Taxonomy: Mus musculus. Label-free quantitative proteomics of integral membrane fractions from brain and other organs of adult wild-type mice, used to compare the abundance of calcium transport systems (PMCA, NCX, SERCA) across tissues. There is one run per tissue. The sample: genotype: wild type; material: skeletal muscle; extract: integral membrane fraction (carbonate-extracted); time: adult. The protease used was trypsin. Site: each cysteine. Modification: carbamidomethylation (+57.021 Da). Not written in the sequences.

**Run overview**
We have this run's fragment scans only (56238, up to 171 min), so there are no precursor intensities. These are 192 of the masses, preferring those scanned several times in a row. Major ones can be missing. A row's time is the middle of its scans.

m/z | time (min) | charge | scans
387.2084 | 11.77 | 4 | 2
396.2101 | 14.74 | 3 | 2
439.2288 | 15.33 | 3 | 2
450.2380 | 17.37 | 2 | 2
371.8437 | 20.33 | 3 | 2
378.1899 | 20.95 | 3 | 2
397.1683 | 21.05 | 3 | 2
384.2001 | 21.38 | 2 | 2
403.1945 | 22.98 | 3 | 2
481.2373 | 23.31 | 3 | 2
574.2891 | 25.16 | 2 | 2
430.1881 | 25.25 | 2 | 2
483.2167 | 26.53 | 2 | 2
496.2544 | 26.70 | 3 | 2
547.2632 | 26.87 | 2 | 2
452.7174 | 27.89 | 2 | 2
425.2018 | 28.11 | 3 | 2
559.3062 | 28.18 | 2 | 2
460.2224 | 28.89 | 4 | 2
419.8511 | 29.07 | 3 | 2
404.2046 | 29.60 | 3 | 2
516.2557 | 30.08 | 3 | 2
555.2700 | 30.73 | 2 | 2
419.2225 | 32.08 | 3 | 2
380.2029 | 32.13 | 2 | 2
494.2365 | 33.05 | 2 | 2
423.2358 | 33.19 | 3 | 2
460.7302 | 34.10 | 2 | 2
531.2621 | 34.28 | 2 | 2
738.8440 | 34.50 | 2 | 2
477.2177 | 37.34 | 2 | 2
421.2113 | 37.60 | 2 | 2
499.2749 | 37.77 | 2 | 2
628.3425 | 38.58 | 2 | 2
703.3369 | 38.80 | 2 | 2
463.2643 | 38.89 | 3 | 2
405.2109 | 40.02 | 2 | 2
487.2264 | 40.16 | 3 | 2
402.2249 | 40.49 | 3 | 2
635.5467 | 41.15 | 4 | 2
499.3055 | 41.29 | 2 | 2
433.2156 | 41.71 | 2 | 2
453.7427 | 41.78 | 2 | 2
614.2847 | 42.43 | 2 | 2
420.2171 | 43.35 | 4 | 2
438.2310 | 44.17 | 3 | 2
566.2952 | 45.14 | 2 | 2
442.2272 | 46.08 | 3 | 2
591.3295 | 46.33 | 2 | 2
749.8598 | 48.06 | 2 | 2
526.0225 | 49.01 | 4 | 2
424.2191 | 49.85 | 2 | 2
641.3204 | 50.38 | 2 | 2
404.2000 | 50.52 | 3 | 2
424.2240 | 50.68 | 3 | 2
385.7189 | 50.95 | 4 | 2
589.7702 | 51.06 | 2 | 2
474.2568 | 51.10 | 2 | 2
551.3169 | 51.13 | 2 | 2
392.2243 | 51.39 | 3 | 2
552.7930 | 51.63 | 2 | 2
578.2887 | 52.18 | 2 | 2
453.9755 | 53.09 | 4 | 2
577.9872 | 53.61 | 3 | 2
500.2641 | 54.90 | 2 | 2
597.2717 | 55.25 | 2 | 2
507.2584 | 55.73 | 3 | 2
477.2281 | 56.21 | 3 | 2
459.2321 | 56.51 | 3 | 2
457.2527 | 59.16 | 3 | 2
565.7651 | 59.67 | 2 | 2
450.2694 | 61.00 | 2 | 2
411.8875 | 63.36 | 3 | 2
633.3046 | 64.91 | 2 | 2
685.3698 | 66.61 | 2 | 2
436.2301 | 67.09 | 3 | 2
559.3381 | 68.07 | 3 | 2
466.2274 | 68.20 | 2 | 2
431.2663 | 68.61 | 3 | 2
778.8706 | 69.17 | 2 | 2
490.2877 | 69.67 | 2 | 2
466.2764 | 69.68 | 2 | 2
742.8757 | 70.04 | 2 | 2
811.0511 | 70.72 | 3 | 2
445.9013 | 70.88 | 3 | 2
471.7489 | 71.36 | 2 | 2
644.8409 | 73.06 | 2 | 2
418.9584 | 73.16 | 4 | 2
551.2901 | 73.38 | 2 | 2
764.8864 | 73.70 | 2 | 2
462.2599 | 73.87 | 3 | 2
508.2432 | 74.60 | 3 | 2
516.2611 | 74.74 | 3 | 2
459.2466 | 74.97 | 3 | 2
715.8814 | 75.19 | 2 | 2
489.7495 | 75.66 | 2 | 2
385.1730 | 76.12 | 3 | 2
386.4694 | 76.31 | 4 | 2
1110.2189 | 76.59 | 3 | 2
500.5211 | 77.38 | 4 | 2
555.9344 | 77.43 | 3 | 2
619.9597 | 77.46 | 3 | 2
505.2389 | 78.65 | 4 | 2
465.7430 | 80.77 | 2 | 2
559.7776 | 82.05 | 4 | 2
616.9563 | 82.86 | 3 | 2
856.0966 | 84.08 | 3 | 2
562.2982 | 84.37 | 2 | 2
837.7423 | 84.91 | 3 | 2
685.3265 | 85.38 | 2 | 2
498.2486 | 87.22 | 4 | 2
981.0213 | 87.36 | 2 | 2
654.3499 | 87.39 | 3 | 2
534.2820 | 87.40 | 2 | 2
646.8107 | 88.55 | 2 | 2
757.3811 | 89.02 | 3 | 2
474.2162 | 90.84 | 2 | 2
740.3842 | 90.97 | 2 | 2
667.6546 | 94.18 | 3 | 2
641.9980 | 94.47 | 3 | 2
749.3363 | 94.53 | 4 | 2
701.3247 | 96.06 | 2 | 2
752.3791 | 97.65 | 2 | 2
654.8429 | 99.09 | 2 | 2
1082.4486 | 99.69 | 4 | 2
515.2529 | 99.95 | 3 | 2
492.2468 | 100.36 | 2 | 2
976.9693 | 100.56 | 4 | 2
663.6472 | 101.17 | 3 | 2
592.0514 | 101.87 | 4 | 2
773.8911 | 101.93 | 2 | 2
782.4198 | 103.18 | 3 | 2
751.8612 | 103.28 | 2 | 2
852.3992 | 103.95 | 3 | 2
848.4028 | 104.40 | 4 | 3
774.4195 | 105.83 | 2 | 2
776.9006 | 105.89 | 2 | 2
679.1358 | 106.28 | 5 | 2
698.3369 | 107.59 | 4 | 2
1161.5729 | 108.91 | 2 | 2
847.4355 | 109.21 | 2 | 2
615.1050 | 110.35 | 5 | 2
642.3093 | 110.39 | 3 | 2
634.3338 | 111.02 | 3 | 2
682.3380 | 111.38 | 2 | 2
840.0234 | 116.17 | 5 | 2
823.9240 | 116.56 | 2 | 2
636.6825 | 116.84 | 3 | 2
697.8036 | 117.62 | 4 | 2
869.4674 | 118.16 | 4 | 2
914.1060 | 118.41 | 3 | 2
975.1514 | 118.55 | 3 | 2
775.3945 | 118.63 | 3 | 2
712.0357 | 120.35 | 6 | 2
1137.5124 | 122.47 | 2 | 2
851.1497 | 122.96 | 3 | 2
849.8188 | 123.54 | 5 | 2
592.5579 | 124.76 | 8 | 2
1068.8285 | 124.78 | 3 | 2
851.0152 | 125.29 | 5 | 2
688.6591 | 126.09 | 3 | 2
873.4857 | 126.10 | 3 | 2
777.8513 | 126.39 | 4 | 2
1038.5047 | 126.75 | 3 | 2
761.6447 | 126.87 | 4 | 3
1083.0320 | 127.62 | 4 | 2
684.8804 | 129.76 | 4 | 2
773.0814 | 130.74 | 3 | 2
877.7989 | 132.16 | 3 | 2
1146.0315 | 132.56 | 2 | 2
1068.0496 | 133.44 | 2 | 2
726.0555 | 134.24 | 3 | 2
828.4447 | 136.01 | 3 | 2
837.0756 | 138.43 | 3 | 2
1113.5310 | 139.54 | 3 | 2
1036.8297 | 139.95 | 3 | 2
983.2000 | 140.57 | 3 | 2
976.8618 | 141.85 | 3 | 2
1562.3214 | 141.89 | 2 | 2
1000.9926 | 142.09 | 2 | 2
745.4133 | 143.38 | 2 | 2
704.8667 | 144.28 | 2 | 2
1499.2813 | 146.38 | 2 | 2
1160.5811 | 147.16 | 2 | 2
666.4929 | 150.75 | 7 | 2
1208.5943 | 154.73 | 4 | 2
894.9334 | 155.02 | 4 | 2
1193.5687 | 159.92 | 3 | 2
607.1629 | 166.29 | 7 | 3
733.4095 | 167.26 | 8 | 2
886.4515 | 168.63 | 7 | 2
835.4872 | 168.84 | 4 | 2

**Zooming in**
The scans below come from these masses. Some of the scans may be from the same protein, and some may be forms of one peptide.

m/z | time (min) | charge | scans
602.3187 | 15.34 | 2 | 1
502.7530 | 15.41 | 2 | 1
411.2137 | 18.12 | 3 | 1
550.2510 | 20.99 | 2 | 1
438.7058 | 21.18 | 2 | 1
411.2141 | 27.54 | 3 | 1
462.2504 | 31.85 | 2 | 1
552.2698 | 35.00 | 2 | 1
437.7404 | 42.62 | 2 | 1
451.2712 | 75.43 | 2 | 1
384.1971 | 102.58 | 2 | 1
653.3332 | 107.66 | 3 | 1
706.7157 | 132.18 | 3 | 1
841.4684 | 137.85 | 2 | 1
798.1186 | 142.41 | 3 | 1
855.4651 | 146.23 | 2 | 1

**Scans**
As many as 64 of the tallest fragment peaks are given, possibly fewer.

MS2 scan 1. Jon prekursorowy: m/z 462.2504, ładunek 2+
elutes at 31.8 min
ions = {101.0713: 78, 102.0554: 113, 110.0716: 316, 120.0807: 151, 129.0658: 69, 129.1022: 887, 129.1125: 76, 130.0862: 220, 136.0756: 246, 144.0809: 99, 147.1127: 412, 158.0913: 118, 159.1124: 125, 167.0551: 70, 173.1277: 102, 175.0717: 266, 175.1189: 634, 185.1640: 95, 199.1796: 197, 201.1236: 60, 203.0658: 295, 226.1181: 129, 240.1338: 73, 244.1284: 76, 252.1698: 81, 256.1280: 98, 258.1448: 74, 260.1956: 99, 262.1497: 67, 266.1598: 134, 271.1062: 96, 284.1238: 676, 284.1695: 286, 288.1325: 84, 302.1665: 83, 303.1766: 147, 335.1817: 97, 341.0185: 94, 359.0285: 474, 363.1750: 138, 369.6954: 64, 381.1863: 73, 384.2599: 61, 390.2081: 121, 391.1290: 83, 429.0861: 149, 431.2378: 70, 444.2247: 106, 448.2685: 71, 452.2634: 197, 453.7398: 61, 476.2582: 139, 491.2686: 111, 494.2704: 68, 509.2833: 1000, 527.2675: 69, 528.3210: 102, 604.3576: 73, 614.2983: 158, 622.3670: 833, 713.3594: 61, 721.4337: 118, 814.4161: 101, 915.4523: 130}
Top candidate: DSVLGPAHK (confidence 99%)
Fragment annotation: 147.1127 y1+; 284.1695 y2+; 452.2634 y4+; 509.2833 y5+; 622.3670 y6+; 721.4337 y7+; 203.0658 b2+; 129.1022 y1-H2O+; 130.0862 y1-NH3+; 266.1598 y2-H2O+; 303.1766 y6-NH3++; 284.1238 b3-H2O+; 175.0717 a2+; 453.7398 parent-NH3++; 226.1181 internal GPA; 363.1750 internal GPAH; 110.0716 H immonium

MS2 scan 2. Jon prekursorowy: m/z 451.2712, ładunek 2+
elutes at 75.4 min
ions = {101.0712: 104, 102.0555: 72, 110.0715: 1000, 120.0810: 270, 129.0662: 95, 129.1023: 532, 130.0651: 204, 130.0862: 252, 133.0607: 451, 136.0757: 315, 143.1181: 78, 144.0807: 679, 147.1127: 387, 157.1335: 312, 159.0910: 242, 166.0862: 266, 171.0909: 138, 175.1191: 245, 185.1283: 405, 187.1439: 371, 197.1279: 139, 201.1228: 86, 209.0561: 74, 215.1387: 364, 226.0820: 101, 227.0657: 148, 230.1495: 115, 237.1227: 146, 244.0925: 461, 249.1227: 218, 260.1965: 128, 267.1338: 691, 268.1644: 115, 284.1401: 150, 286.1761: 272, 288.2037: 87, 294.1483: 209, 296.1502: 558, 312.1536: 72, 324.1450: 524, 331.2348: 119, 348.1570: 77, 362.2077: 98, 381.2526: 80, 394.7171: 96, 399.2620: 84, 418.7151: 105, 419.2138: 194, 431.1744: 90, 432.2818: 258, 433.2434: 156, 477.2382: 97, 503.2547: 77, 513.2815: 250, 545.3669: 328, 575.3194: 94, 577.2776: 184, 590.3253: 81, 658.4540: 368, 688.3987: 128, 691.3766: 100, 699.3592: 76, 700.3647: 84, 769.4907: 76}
Top candidate: DQLLTAIK (confidence 99%)
Fragment annotation: 147.1127 y1+; 260.1965 y2+; 331.2348 y3+; 432.2818 y4+; 545.3669 y5+; 658.4540 y6+; 244.0925 b2+; 129.1023 y1-H2O+; 130.0862 y1-NH3+; 769.4907 y7-NH3+; 226.0820 b2-H2O+; 227.0657 b2-NH3+; 101.0712 Q immonium

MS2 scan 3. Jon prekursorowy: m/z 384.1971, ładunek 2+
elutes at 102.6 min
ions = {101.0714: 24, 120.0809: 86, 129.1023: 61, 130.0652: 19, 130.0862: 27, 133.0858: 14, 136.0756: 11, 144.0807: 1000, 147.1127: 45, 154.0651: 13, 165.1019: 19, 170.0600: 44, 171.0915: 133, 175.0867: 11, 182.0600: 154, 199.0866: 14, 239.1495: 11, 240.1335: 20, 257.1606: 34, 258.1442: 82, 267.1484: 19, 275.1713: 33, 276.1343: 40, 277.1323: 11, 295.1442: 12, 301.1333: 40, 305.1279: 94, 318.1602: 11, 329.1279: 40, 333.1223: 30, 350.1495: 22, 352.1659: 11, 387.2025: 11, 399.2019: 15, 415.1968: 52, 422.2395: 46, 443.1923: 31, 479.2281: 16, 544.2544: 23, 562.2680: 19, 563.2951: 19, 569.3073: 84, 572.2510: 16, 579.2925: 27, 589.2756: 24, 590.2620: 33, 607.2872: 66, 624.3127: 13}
Top candidate: KGCFGAK (confidence 45%)
Fragment annotation: 147.1127 y1+; 275.1713 y3+; 422.2395 y4+; 129.1023 y1-H2O+; 130.0862 y1-NH3+; 257.1606 y3-H2O+; 258.1442 y3-NH3+; 329.1279 b3-NH3+; 318.1602 a3+; 120.0809 F immonium

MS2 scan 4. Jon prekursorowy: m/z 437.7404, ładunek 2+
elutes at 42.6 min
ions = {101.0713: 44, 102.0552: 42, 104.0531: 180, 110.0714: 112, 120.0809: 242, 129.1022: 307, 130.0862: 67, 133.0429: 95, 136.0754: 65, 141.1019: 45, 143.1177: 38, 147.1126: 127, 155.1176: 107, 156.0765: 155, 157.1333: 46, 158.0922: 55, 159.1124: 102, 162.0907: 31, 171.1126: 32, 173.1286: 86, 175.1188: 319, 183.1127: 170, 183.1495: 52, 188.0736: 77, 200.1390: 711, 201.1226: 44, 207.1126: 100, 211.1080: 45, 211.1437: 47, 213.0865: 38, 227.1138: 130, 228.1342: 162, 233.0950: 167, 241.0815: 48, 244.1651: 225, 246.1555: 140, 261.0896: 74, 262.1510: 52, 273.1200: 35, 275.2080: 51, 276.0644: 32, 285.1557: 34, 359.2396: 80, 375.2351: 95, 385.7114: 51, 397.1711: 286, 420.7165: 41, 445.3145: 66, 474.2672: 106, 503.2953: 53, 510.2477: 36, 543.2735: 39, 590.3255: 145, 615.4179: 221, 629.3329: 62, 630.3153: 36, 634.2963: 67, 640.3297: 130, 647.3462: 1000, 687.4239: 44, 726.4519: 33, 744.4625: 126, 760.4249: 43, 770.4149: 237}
Top candidate: NLGSQLSR (confidence 99%)
Fragment annotation: 175.1188 y1+; 262.1510 y2+; 375.2351 y3+; 503.2953 y4+; 590.3255 y5+; 647.3462 y6+; 760.4249 y7+; 228.1342 b2+; 285.1557 b3+; 158.0922 y1-NH3+; 629.3329 y6-H2O+; 630.3153 y6-NH3+; 211.1080 b2-NH3+; 200.1390 a2+; 273.1200 internal GSQ; 101.0713 Q immonium

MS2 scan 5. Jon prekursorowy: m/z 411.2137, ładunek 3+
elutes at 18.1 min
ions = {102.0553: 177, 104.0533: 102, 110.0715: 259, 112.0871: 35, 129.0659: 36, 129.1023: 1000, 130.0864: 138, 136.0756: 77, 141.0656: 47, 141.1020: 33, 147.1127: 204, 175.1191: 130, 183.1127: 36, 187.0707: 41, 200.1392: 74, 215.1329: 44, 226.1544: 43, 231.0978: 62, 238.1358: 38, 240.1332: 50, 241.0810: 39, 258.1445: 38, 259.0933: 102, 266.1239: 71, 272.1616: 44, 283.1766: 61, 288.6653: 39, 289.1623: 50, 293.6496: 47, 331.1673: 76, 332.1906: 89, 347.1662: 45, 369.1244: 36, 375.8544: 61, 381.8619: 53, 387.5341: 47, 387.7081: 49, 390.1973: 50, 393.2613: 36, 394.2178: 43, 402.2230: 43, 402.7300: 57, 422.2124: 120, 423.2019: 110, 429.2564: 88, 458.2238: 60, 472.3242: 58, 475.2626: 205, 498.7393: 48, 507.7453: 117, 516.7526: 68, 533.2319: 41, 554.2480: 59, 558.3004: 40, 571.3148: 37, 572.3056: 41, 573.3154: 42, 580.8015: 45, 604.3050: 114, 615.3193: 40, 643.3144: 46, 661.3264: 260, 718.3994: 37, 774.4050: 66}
Top candidate: AKEELGEGS(+27.99)RK (confidence 85%)
Fragment annotation: 147.1127 y1+; 475.2626 y4+; 238.1358 y4++; 604.3050 y5+; 661.3264 y6+; 331.1673 y6++; 774.4050 y7+; 387.7081 y7++; 516.7526 y9++; 580.8015 y10++; 387.5341 y10+++; 200.1392 b2+; 458.2238 b4+; 571.3148 b5+; 129.1023 y1-H2O+; 130.0864 y1-NH3+; 293.6496 y5-H2O++; 643.3144 y6-H2O+; 507.7453 y9-H2O++; 183.1127 b2-NH3+; 102.0553 E immonium; 112.0871 R-NH3 immonium

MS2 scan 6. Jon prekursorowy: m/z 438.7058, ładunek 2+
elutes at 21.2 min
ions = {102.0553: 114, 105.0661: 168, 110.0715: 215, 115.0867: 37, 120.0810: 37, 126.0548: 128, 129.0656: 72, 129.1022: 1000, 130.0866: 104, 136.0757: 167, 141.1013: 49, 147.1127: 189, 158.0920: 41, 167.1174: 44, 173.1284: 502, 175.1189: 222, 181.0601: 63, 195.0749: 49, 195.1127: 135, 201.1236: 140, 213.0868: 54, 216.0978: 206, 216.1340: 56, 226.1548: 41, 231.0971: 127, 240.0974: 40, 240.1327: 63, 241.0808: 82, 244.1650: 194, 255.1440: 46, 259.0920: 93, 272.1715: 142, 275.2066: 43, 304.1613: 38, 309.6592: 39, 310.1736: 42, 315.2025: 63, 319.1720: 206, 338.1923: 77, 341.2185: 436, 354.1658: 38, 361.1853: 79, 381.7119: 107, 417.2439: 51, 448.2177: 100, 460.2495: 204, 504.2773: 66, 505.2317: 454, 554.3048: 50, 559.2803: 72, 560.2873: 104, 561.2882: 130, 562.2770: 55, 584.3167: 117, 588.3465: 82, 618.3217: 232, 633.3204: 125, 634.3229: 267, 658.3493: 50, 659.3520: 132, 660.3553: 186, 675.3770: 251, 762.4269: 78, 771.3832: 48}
Top candidate: EELGEGSR (confidence 99%)
Fragment annotation: 175.1189 y1+; 319.1720 y3+; 448.2177 y4+; 505.2317 y5+; 618.3217 y6+; 309.6592 y6++; 259.0920 b2+; 158.0920 y1-NH3+; 216.0978 y4-NH3++; 241.0808 b2-H2O+; 354.1658 b3-H2O+; 102.0553 a1+; 231.0971 a2+

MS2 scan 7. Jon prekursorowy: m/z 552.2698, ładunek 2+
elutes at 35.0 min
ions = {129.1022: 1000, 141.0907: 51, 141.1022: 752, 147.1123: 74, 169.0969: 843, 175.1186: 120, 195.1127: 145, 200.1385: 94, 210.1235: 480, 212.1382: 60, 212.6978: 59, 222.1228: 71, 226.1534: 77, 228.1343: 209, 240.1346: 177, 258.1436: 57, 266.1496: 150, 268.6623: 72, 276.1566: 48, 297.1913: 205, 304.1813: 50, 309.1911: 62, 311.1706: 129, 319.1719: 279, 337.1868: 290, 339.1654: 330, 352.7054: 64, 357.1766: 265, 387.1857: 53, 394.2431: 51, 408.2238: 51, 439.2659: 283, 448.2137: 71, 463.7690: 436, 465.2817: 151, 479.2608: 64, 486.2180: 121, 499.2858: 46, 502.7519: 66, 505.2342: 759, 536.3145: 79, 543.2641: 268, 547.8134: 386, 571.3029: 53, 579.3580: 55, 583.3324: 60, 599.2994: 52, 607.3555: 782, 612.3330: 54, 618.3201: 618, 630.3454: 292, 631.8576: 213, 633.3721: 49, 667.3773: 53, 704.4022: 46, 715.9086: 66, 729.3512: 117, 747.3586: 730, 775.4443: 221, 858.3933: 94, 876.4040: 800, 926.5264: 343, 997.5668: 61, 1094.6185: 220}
Compared with scan 6, the neutral mass is about 227.13 Da heavier. The peaks in common include that scan's y1+, y3+, y4+, y5+ and y6+. Moved by the same mass: that scan's b2+ to 486.2180 (b4+ here).
Top candidate: (+27.99)-AKEELGEGSR (confidence 85%)
Fragment annotation: 175.1186 y1+; 319.1719 y3+; 448.2137 y4+; 505.2342 y5+; 618.3201 y6+; 747.3586 y7+; 876.4040 y8+; 502.7519 y9++; 228.1343 b2+; 357.1766 b3+; 486.2180 b4+; 599.2994 b5+; 729.3512 y7-H2O+; 858.3933 y8-H2O+; 210.1235 b2-H2O+; 339.1654 b3-H2O+; 200.1385 a2+; 571.3029 a5+; 543.2641 parent-H2O++; 387.1857 internal KEE

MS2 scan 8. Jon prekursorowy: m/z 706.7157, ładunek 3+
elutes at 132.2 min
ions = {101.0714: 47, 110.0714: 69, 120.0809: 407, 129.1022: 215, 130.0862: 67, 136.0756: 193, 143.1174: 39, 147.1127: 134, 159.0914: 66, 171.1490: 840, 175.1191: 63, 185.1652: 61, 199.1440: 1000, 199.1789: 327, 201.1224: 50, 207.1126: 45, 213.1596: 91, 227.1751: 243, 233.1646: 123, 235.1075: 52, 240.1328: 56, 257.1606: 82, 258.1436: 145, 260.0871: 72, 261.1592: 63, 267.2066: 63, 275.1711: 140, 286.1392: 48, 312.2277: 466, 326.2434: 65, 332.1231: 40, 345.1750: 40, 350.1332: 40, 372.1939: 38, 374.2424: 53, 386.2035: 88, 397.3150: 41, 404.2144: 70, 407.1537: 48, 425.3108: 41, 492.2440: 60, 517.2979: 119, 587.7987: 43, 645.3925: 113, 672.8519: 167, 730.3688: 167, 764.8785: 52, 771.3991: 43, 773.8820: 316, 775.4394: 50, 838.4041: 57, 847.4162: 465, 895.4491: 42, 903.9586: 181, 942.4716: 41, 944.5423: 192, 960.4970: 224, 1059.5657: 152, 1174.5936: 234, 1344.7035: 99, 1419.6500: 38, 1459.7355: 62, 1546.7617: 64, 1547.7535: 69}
Top candidate: VVLLFSDGLDDGIEKLEQK (confidence 99%)
Fragment annotation: 147.1127 y1+; 275.1711 y2+; 404.2144 y3+; 517.2979 y4+; 645.3925 y5+; 587.7987 y10++; 672.8519 y12++; 1459.7355 y13+; 730.3688 y13++; 1546.7617 y14+; 773.8820 y14++; 847.4162 y15++; 903.9586 y16++; 960.4970 y17++; 199.1440 b2+; 312.2277 b3+; 425.3108 b4+; 944.5423 b9+; 1059.5657 b10+; 1174.5936 b11+; 1344.7035 b13+; 129.1022 y1-H2O+; 130.0862 y1-NH3+; 257.1606 y2-H2O+; 258.1436 y2-NH3+; 386.2035 y3-H2O+; 764.8785 y14-H2O++; 838.4041 y15-H2O++; 895.4491 y16-NH3++; 171.1490 a2+; 397.3150 a4+; 185.1652 internal VL-CO; 199.1789 internal LL-CO; 207.1126 internal FS-CO; 213.1596 internal VL; 227.1751 internal LL; 233.1646 internal LF-CO; 235.1075 internal FS; 260.0871 internal SDG; 261.1592 internal LF; 286.1392 internal DGL; 326.2434 internal VLL; 332.1231 internal FSD-H2O; 350.1332 internal FSD; 374.2424 internal LLF; 407.1537 internal FSDG; 101.0714 Q immonium; 120.0809 F immonium; 1547.7535 y14+ isotope

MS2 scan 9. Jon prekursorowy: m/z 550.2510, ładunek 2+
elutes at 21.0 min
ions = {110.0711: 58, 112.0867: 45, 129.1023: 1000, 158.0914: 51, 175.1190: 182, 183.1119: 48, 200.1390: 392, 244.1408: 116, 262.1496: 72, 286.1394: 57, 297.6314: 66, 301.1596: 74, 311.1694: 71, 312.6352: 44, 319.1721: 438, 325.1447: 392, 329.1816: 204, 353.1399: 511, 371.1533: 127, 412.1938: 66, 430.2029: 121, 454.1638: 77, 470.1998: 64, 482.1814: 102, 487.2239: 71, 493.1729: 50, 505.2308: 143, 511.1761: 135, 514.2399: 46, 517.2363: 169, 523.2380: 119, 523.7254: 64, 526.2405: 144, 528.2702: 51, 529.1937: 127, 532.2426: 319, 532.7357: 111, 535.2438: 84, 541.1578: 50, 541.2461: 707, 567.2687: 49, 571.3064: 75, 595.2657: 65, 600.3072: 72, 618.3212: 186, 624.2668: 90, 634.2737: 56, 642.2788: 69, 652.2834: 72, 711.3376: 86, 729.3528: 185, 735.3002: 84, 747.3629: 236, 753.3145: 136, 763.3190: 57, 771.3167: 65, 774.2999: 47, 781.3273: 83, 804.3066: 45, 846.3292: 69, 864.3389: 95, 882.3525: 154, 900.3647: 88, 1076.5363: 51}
Relative to scan 7, this peptide measures about 4.04 Da lighter. Shared peaks include scan 7's y1+, y3+, y5+, y6+ and y7+. Shifted by that mass: scan 7's b3+ to 353.1399, b4+ to 482.1814, b5+ to 595.2657.
Top candidate: AKEELGEGSR + an aluminium ion in place of three protons (+23.958 Da) (site open) (confidence 90%)
Fragment annotation: 175.1190 y1+; 262.1496 y2+; 319.1721 y3+; 505.2308 y5+; 618.3212 y6+; 747.3629 y7+; 900.3647 y8+; 200.1390 b2+; 353.1399 b3+; 482.1814 b4+; 595.2657 b5+; 652.2834 b6+; 781.3273 b7+; 158.0914 y1-NH3+; 244.1408 y2-H2O+; 301.1596 y3-H2O+; 430.2029 y4-H2O+; 487.2239 y5-H2O+; 600.3072 y6-H2O+; 729.3528 y7-H2O+; 882.3525 y8-H2O+; 183.1119 b2-NH3+; 634.2737 b6-H2O+; 763.3190 b7-H2O+; 325.1447 a3+; 567.2687 a5+; 541.2461 parent-H2O++; 112.0867 R-NH3 immonium

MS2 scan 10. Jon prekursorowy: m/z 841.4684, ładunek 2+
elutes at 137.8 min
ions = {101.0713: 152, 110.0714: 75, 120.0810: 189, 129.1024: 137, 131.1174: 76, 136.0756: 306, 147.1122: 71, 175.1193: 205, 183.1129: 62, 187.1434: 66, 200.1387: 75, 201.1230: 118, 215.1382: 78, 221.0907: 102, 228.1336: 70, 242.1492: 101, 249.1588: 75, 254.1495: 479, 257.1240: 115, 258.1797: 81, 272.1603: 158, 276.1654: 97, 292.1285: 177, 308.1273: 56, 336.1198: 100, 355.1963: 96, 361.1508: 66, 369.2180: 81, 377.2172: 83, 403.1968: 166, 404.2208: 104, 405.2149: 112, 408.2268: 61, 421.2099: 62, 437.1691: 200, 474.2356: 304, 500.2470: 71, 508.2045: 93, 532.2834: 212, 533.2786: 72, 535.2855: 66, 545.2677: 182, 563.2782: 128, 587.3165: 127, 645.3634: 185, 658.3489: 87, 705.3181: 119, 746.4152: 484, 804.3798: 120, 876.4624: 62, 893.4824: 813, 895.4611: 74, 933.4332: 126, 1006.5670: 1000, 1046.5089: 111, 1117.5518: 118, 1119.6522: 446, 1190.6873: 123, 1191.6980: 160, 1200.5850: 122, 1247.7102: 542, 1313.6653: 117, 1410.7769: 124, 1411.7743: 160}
Top candidate: ASLYGAILFTLQQTR (confidence 99%)
Fragment annotation: 175.1193 y1+; 276.1654 y2+; 404.2208 y3+; 532.2834 y4+; 645.3634 y5+; 746.4152 y6+; 893.4824 y7+; 1006.5670 y8+; 1119.6522 y9+; 1190.6873 y10+; 1247.7102 y11+; 1410.7769 y12+; 272.1603 b3+; 563.2782 b6+; 876.4624 y7-NH3+; 254.1495 b3-H2O+; 474.2356 b5-H2O+; 545.2677 b6-H2O+; 658.3489 b7-H2O+; 535.2855 a6+; 183.1129 internal SL-H2O; 187.1434 internal TL-CO; 201.1230 internal SL; 215.1382 internal TL; 221.0907 internal YG; 242.1492 internal LQ; 257.1240 internal QQ; 292.1285 internal YGA; 405.2149 internal LYGA; 421.2099 internal SLYG; 101.0713 Q immonium; 120.0810 F immonium; 136.0756 Y immonium; 1191.6980 y10+ isotope; 1411.7743 y12+ isotope

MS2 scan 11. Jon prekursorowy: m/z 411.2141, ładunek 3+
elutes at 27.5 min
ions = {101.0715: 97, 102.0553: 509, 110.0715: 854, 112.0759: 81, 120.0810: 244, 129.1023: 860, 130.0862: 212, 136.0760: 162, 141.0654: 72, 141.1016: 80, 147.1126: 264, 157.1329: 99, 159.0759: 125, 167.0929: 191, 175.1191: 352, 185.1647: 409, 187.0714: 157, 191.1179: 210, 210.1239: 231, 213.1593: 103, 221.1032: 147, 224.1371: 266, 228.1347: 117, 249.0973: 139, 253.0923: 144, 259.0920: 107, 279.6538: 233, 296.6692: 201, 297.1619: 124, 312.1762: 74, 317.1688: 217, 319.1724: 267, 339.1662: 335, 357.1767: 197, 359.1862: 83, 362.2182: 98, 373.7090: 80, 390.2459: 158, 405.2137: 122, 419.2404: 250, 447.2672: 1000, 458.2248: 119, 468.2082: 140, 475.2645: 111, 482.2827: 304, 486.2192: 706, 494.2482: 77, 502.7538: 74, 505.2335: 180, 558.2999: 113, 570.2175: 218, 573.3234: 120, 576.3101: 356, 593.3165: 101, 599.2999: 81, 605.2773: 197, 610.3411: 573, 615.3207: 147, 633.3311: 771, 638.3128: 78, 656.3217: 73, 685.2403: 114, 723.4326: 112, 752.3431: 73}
Against scan 7, the neutral mass is about 128.10 Da heavier. Shared peaks include that scan's b2+, b3+, b4+ and b5+. Shifted by that mass: scan 7's y3+ to 447.2672 (y4+ here), y4+ to 576.3101 (y5+ here), y5+ to 633.3311 (y6+ here).
Top candidate: (+27.99)-AKEELGEGSRK (confidence 90%)
Fragment annotation: 147.1126 y1+; 390.2459 y3+; 447.2672 y4+; 224.1371 y4++; 576.3101 y5+; 633.3311 y6+; 317.1688 y6++; 373.7090 y7++; 502.7538 y9++; 228.1347 b2+; 357.1767 b3+; 486.2192 b4+; 599.2999 b5+; 656.3217 b6+; 129.1023 y1-H2O+; 130.0862 y1-NH3+; 558.2999 y5-H2O+; 279.6538 y5-H2O++; 615.3207 y6-H2O+; 210.1239 b2-H2O+; 339.1662 b3-H2O+; 468.2082 b4-H2O+; 638.3128 b6-H2O+; 458.2248 a4+; 405.2137 parent-H2O+++; 159.0759 internal GE-CO; 187.0714 internal GE; 259.0920 internal EE; 102.0553 E immonium

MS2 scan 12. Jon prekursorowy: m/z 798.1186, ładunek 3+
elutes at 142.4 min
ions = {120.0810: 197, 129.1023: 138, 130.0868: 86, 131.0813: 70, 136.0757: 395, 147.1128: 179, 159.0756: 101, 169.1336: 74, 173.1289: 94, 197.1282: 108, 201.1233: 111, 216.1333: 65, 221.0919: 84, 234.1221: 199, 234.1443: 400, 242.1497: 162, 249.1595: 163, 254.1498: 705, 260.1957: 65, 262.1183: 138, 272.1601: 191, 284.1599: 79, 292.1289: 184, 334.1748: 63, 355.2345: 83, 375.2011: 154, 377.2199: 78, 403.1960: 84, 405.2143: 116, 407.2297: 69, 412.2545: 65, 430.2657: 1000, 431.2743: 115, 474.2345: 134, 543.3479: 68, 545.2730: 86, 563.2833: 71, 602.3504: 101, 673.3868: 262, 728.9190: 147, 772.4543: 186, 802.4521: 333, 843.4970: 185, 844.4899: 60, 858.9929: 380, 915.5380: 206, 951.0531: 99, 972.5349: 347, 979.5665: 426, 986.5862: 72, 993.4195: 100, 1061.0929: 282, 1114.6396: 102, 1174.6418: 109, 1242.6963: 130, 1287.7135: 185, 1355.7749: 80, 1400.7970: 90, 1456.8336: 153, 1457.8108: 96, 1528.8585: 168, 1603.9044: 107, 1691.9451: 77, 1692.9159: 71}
Against scan 10, this peptide measures about 710.41 Da heavier. Recurring here: that scan's b3+ and b6+. Moved by the same mass: scan 10's y2+ to 986.5862 (y8+ here), y3+ to 1114.6396 (y9+ here), y4+ to 1242.6963 (y10+ here), y5+ to 1355.7749 (y11+ here), y6+ to 1456.8336 (y12+ here).
Top candidate: ASLYGAILFTLQQTRWLPVSK (confidence 99%)
Fragment annotation: 147.1128 y1+; 234.1443 y2+; 430.2657 y4+; 543.3479 y5+; 986.5862 y8+; 1114.6396 y9+; 1242.6963 y10+; 1355.7749 y11+; 1456.8336 y12+; 728.9190 y12++; 1603.9044 y13+; 802.4521 y13++; 858.9929 y14++; 915.5380 y15++; 951.0531 y16++; 979.5665 y17++; 1061.0929 y18++; 159.0756 b2+; 272.1601 b3+; 563.2833 b6+; 129.1023 y1-H2O+; 130.0868 y1-NH3+; 216.1333 y2-H2O+; 412.2545 y4-H2O+; 254.1498 b3-H2O+; 474.2345 b5-H2O+; 545.2730 b6-H2O+; 131.0813 a2+; 169.1336 internal PV-CO; 173.1289 internal SL-CO; 197.1282 internal PV; 201.1233 internal SL; 221.0919 internal YG; 242.1497 internal LQ; 284.1599 internal PVS; 292.1289 internal YGA; 334.1748 internal LYG; 355.2345 internal GAIL; 405.2143 internal LYGA; 120.0810 F immonium; 136.0757 Y immonium
Probable co-eluting peptide: NFLTEDSADLDSIEAVANEVLK (3+, m/z 798.40): 260.1957 y2+; 262.1183 b2+; 375.2011 b3+; 602.3504 y5+; 673.3868 y6+; 772.4543 y7+; 843.4970 y8+; 972.5349 y9+; 993.4195 b9+

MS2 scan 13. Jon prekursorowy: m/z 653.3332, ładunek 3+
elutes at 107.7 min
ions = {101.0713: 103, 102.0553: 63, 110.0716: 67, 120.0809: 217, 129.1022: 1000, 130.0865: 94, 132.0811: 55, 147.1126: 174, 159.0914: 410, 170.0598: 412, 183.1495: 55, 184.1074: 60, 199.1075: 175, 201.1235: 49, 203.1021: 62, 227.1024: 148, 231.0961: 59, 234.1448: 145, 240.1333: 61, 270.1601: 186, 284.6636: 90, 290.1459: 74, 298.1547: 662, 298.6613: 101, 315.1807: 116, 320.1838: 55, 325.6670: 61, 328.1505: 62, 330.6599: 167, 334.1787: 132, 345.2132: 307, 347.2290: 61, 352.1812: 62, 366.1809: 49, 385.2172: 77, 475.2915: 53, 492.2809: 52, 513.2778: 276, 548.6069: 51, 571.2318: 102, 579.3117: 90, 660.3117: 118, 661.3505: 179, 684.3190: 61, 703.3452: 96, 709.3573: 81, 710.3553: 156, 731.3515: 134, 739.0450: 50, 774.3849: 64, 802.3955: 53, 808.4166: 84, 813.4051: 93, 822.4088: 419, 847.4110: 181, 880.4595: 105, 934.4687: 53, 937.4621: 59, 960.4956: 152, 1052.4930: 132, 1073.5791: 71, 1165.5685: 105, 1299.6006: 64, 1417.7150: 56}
Top candidate: WKPETNEILHMSFPTK (confidence 99%)
Fragment annotation: 147.1126 y1+; 345.2132 y3+; 492.2809 y4+; 579.3117 y5+; 710.3553 y6+; 847.4110 y7+; 960.4956 y8+; 1073.5791 y9+; 1417.7150 y12+; 709.3573 y12++; 822.4088 y14++; 548.6069 y14+++; 315.1807 b2+; 129.1022 y1-H2O+; 130.0865 y1-NH3+; 813.4051 y14-H2O++; 298.1547 b2-NH3+; 328.1505 internal PET; 571.2318 internal PETNE; 684.3190 internal PETNEI; 102.0553 E immonium; 110.0716 H immonium; 120.0809 F immonium; 159.0914 W immonium

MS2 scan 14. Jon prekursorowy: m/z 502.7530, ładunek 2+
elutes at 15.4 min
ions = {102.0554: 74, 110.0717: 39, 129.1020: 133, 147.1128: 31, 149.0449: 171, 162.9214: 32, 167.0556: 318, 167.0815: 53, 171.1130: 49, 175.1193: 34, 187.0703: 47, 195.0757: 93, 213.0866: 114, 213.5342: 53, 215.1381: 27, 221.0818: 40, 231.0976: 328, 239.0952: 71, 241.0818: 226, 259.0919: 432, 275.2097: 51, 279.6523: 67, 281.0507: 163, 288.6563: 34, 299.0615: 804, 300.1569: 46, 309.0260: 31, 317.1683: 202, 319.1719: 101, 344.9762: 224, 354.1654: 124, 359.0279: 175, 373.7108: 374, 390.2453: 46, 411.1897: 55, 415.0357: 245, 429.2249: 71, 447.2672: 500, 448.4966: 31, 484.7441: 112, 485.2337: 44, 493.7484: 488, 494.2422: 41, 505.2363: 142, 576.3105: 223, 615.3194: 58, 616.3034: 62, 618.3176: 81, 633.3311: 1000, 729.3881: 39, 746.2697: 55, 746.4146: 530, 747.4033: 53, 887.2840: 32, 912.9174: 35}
Against scan 6, the neutral mass is about 128.09 Da heavier. Recurring here: scan 6's b2+. Shifted by that mass, divided by the ion's charge: scan 6's y3+ to 447.2672 (y4+ here), y4+ to 576.3105 (y5+ here), y5+ to 633.3311 (y6+ here), y6+ to 746.4146 (y7+ here), y6++ to 373.7108 (y7++ here).
Top candidate: EELGEGSRK (confidence 99%)
Fragment annotation: 147.1128 y1+; 390.2453 y3+; 447.2672 y4+; 576.3105 y5+; 288.6563 y5++; 633.3311 y6+; 317.1683 y6++; 746.4146 y7+; 373.7108 y7++; 259.0919 b2+; 129.1020 y1-H2O+; 279.6523 y5-H2O++; 615.3194 y6-H2O+; 616.3034 y6-NH3+; 729.3881 y7-NH3+; 429.2249 y8-H2O++; 241.0818 b2-H2O+; 354.1654 b3-H2O+; 411.1897 b4-H2O+; 102.0554 a1+; 231.0976 a2+; 493.7484 parent-H2O++; 494.2422 parent-NH3++; 171.1130 internal LG; 187.0703 internal GE; 300.1569 internal ELG

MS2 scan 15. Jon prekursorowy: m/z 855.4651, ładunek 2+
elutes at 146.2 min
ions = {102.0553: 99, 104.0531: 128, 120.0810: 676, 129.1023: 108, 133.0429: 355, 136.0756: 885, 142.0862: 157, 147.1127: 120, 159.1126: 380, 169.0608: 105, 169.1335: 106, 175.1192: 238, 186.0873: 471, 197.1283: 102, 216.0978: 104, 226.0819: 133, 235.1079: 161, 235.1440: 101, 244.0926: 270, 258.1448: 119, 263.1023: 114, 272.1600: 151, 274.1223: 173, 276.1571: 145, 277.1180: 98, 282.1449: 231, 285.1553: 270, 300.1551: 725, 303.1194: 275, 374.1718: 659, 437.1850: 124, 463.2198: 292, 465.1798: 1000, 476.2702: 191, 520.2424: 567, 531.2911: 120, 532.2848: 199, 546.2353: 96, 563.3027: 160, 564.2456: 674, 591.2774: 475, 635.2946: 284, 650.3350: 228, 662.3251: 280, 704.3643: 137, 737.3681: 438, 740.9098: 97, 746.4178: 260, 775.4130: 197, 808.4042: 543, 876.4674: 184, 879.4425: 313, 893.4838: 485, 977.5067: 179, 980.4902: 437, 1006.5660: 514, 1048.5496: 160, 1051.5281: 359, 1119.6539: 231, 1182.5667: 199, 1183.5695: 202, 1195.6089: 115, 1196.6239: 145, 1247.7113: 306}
Compared with scan 10, this peptide measures about 27.99 Da heavier. Shared peaks include scan 10's y1+, y4+, y6+, y7+, y8+, y9+ and y11+. Moved by the same mass: scan 10's b3+ to 300.1551, b6+ to 591.2774.
Top candidate: (+27.99)-ASLYGAILFTLQQTR (confidence 85%)
Fragment annotation: 175.1192 y1+; 532.2848 y4+; 746.4178 y6+; 893.4838 y7+; 1006.5660 y8+; 1119.6539 y9+; 1247.7113 y11+; 300.1551 b3+; 463.2198 b4+; 520.2424 b5+; 591.2774 b6+; 704.3643 b7+; 876.4674 y7-NH3+; 169.0608 b2-H2O+; 282.1449 b3-H2O+; 272.1600 a3+; 120.0810 F immonium; 136.0756 Y immonium

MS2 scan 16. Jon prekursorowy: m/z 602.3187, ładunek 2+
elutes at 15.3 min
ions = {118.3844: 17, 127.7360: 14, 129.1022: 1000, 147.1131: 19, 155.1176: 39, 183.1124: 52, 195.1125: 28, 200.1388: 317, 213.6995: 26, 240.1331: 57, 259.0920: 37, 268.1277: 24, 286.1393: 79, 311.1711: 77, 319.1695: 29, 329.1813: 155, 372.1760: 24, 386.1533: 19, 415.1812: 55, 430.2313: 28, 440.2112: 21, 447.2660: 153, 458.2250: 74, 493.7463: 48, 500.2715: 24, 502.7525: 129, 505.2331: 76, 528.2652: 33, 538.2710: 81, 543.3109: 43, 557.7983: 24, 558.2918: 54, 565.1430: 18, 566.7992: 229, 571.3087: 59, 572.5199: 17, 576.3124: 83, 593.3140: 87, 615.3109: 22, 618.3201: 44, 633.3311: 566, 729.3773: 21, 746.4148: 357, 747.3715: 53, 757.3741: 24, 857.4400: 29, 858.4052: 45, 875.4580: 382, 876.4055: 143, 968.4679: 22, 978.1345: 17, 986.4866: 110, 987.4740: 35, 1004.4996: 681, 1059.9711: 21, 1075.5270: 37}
Against scan 5, this peptide measures about 28.00 Da lighter. Recurring here: scan 5's b2+, b4+, b5+ and y1+. Moved by the same mass, divided by the ion's charge: scan 5's y4+ to 447.2660, y5+ to 576.3124, y6+ to 633.3311, y7+ to 746.4148, y9++ to 502.7525.
Top candidate: AKEELGEGSRK (confidence 99%)
Fragment annotation: 147.1131 y1+; 447.2660 y4+; 576.3124 y5+; 633.3311 y6+; 746.4148 y7+; 875.4580 y8+; 1004.4996 y9+; 502.7525 y9++; 566.7992 y10++; 200.1388 b2+; 329.1813 b3+; 458.2250 b4+; 571.3087 b5+; 757.3741 b7+; 129.1022 y1-H2O+; 558.2918 y5-H2O+; 857.4400 y8-H2O+; 986.4866 y9-H2O+; 987.4740 y9-NH3+; 493.7463 y9-H2O++; 557.7983 y10-H2O++; 183.1124 b2-NH3+; 311.1711 b3-H2O+; 440.2112 b4-H2O+; 430.2313 a4+; 543.3109 a5+; 729.3773 a7+; 593.3140 parent-H2O++; 259.0920 internal EE; 372.1760 internal EEL; 500.2715 internal KEEL

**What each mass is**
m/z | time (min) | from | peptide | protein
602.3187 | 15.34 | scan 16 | AKEELGEGSRK | Tmem38a
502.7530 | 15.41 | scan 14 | EELGEGSRK | Tmem38a
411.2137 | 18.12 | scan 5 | AKEELGEGS(+27.99)RK | Tmem38a
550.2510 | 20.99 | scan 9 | AKEELGEGSR with an aluminium ion in place of three protons (+23.958 Da) (unlocalised) | Tmem38a
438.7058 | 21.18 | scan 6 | EELGEGSR | Tmem38a
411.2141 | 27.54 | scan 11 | (+27.99)-AKEELGEGSRK | Tmem38a
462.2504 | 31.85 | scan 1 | DSVLGPAHK | Col6a6
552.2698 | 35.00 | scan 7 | (+27.99)-AKEELGEGSR | Tmem38a
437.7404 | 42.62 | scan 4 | NLGSQLSR | Col6a6
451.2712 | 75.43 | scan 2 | DQLLTAIK | Col6a6
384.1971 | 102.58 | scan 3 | KGCFGAK (only a guess) | Col6a6, if the peptide is right
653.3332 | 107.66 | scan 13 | WKPETNEILHMSFPTK | Tmem38a
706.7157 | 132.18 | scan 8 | VVLLFSDGLDDGIEKLEQK | Col6a6
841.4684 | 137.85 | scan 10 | ASLYGAILFTLQQTR | Tmem38a
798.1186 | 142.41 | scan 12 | ASLYGAILFTLQQTRWLPVSK | Tmem38a
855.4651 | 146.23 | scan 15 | (+27.99)-ASLYGAILFTLQQTR | Tmem38a

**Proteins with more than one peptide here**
- Scans 1, 2, 4 and 8: 4 peptides of Collagen alpha-6(VI) chain (Col6a6, Q8C6K9). These scans cover residues 550-558, 1297-1315, 1365-1372 and 1821-1828 of its 2265 residues. Scan 3 may belong here too.
- Scans 5, 6, 7, 9, 10, 11, 12, 13, 14, 15 and 16: 7 peptides of Trimeric intracellular cation channel type A (Tmem38a, Q3TMP8). These scans cover residues 173-209 and 281-291 of its 298 residues.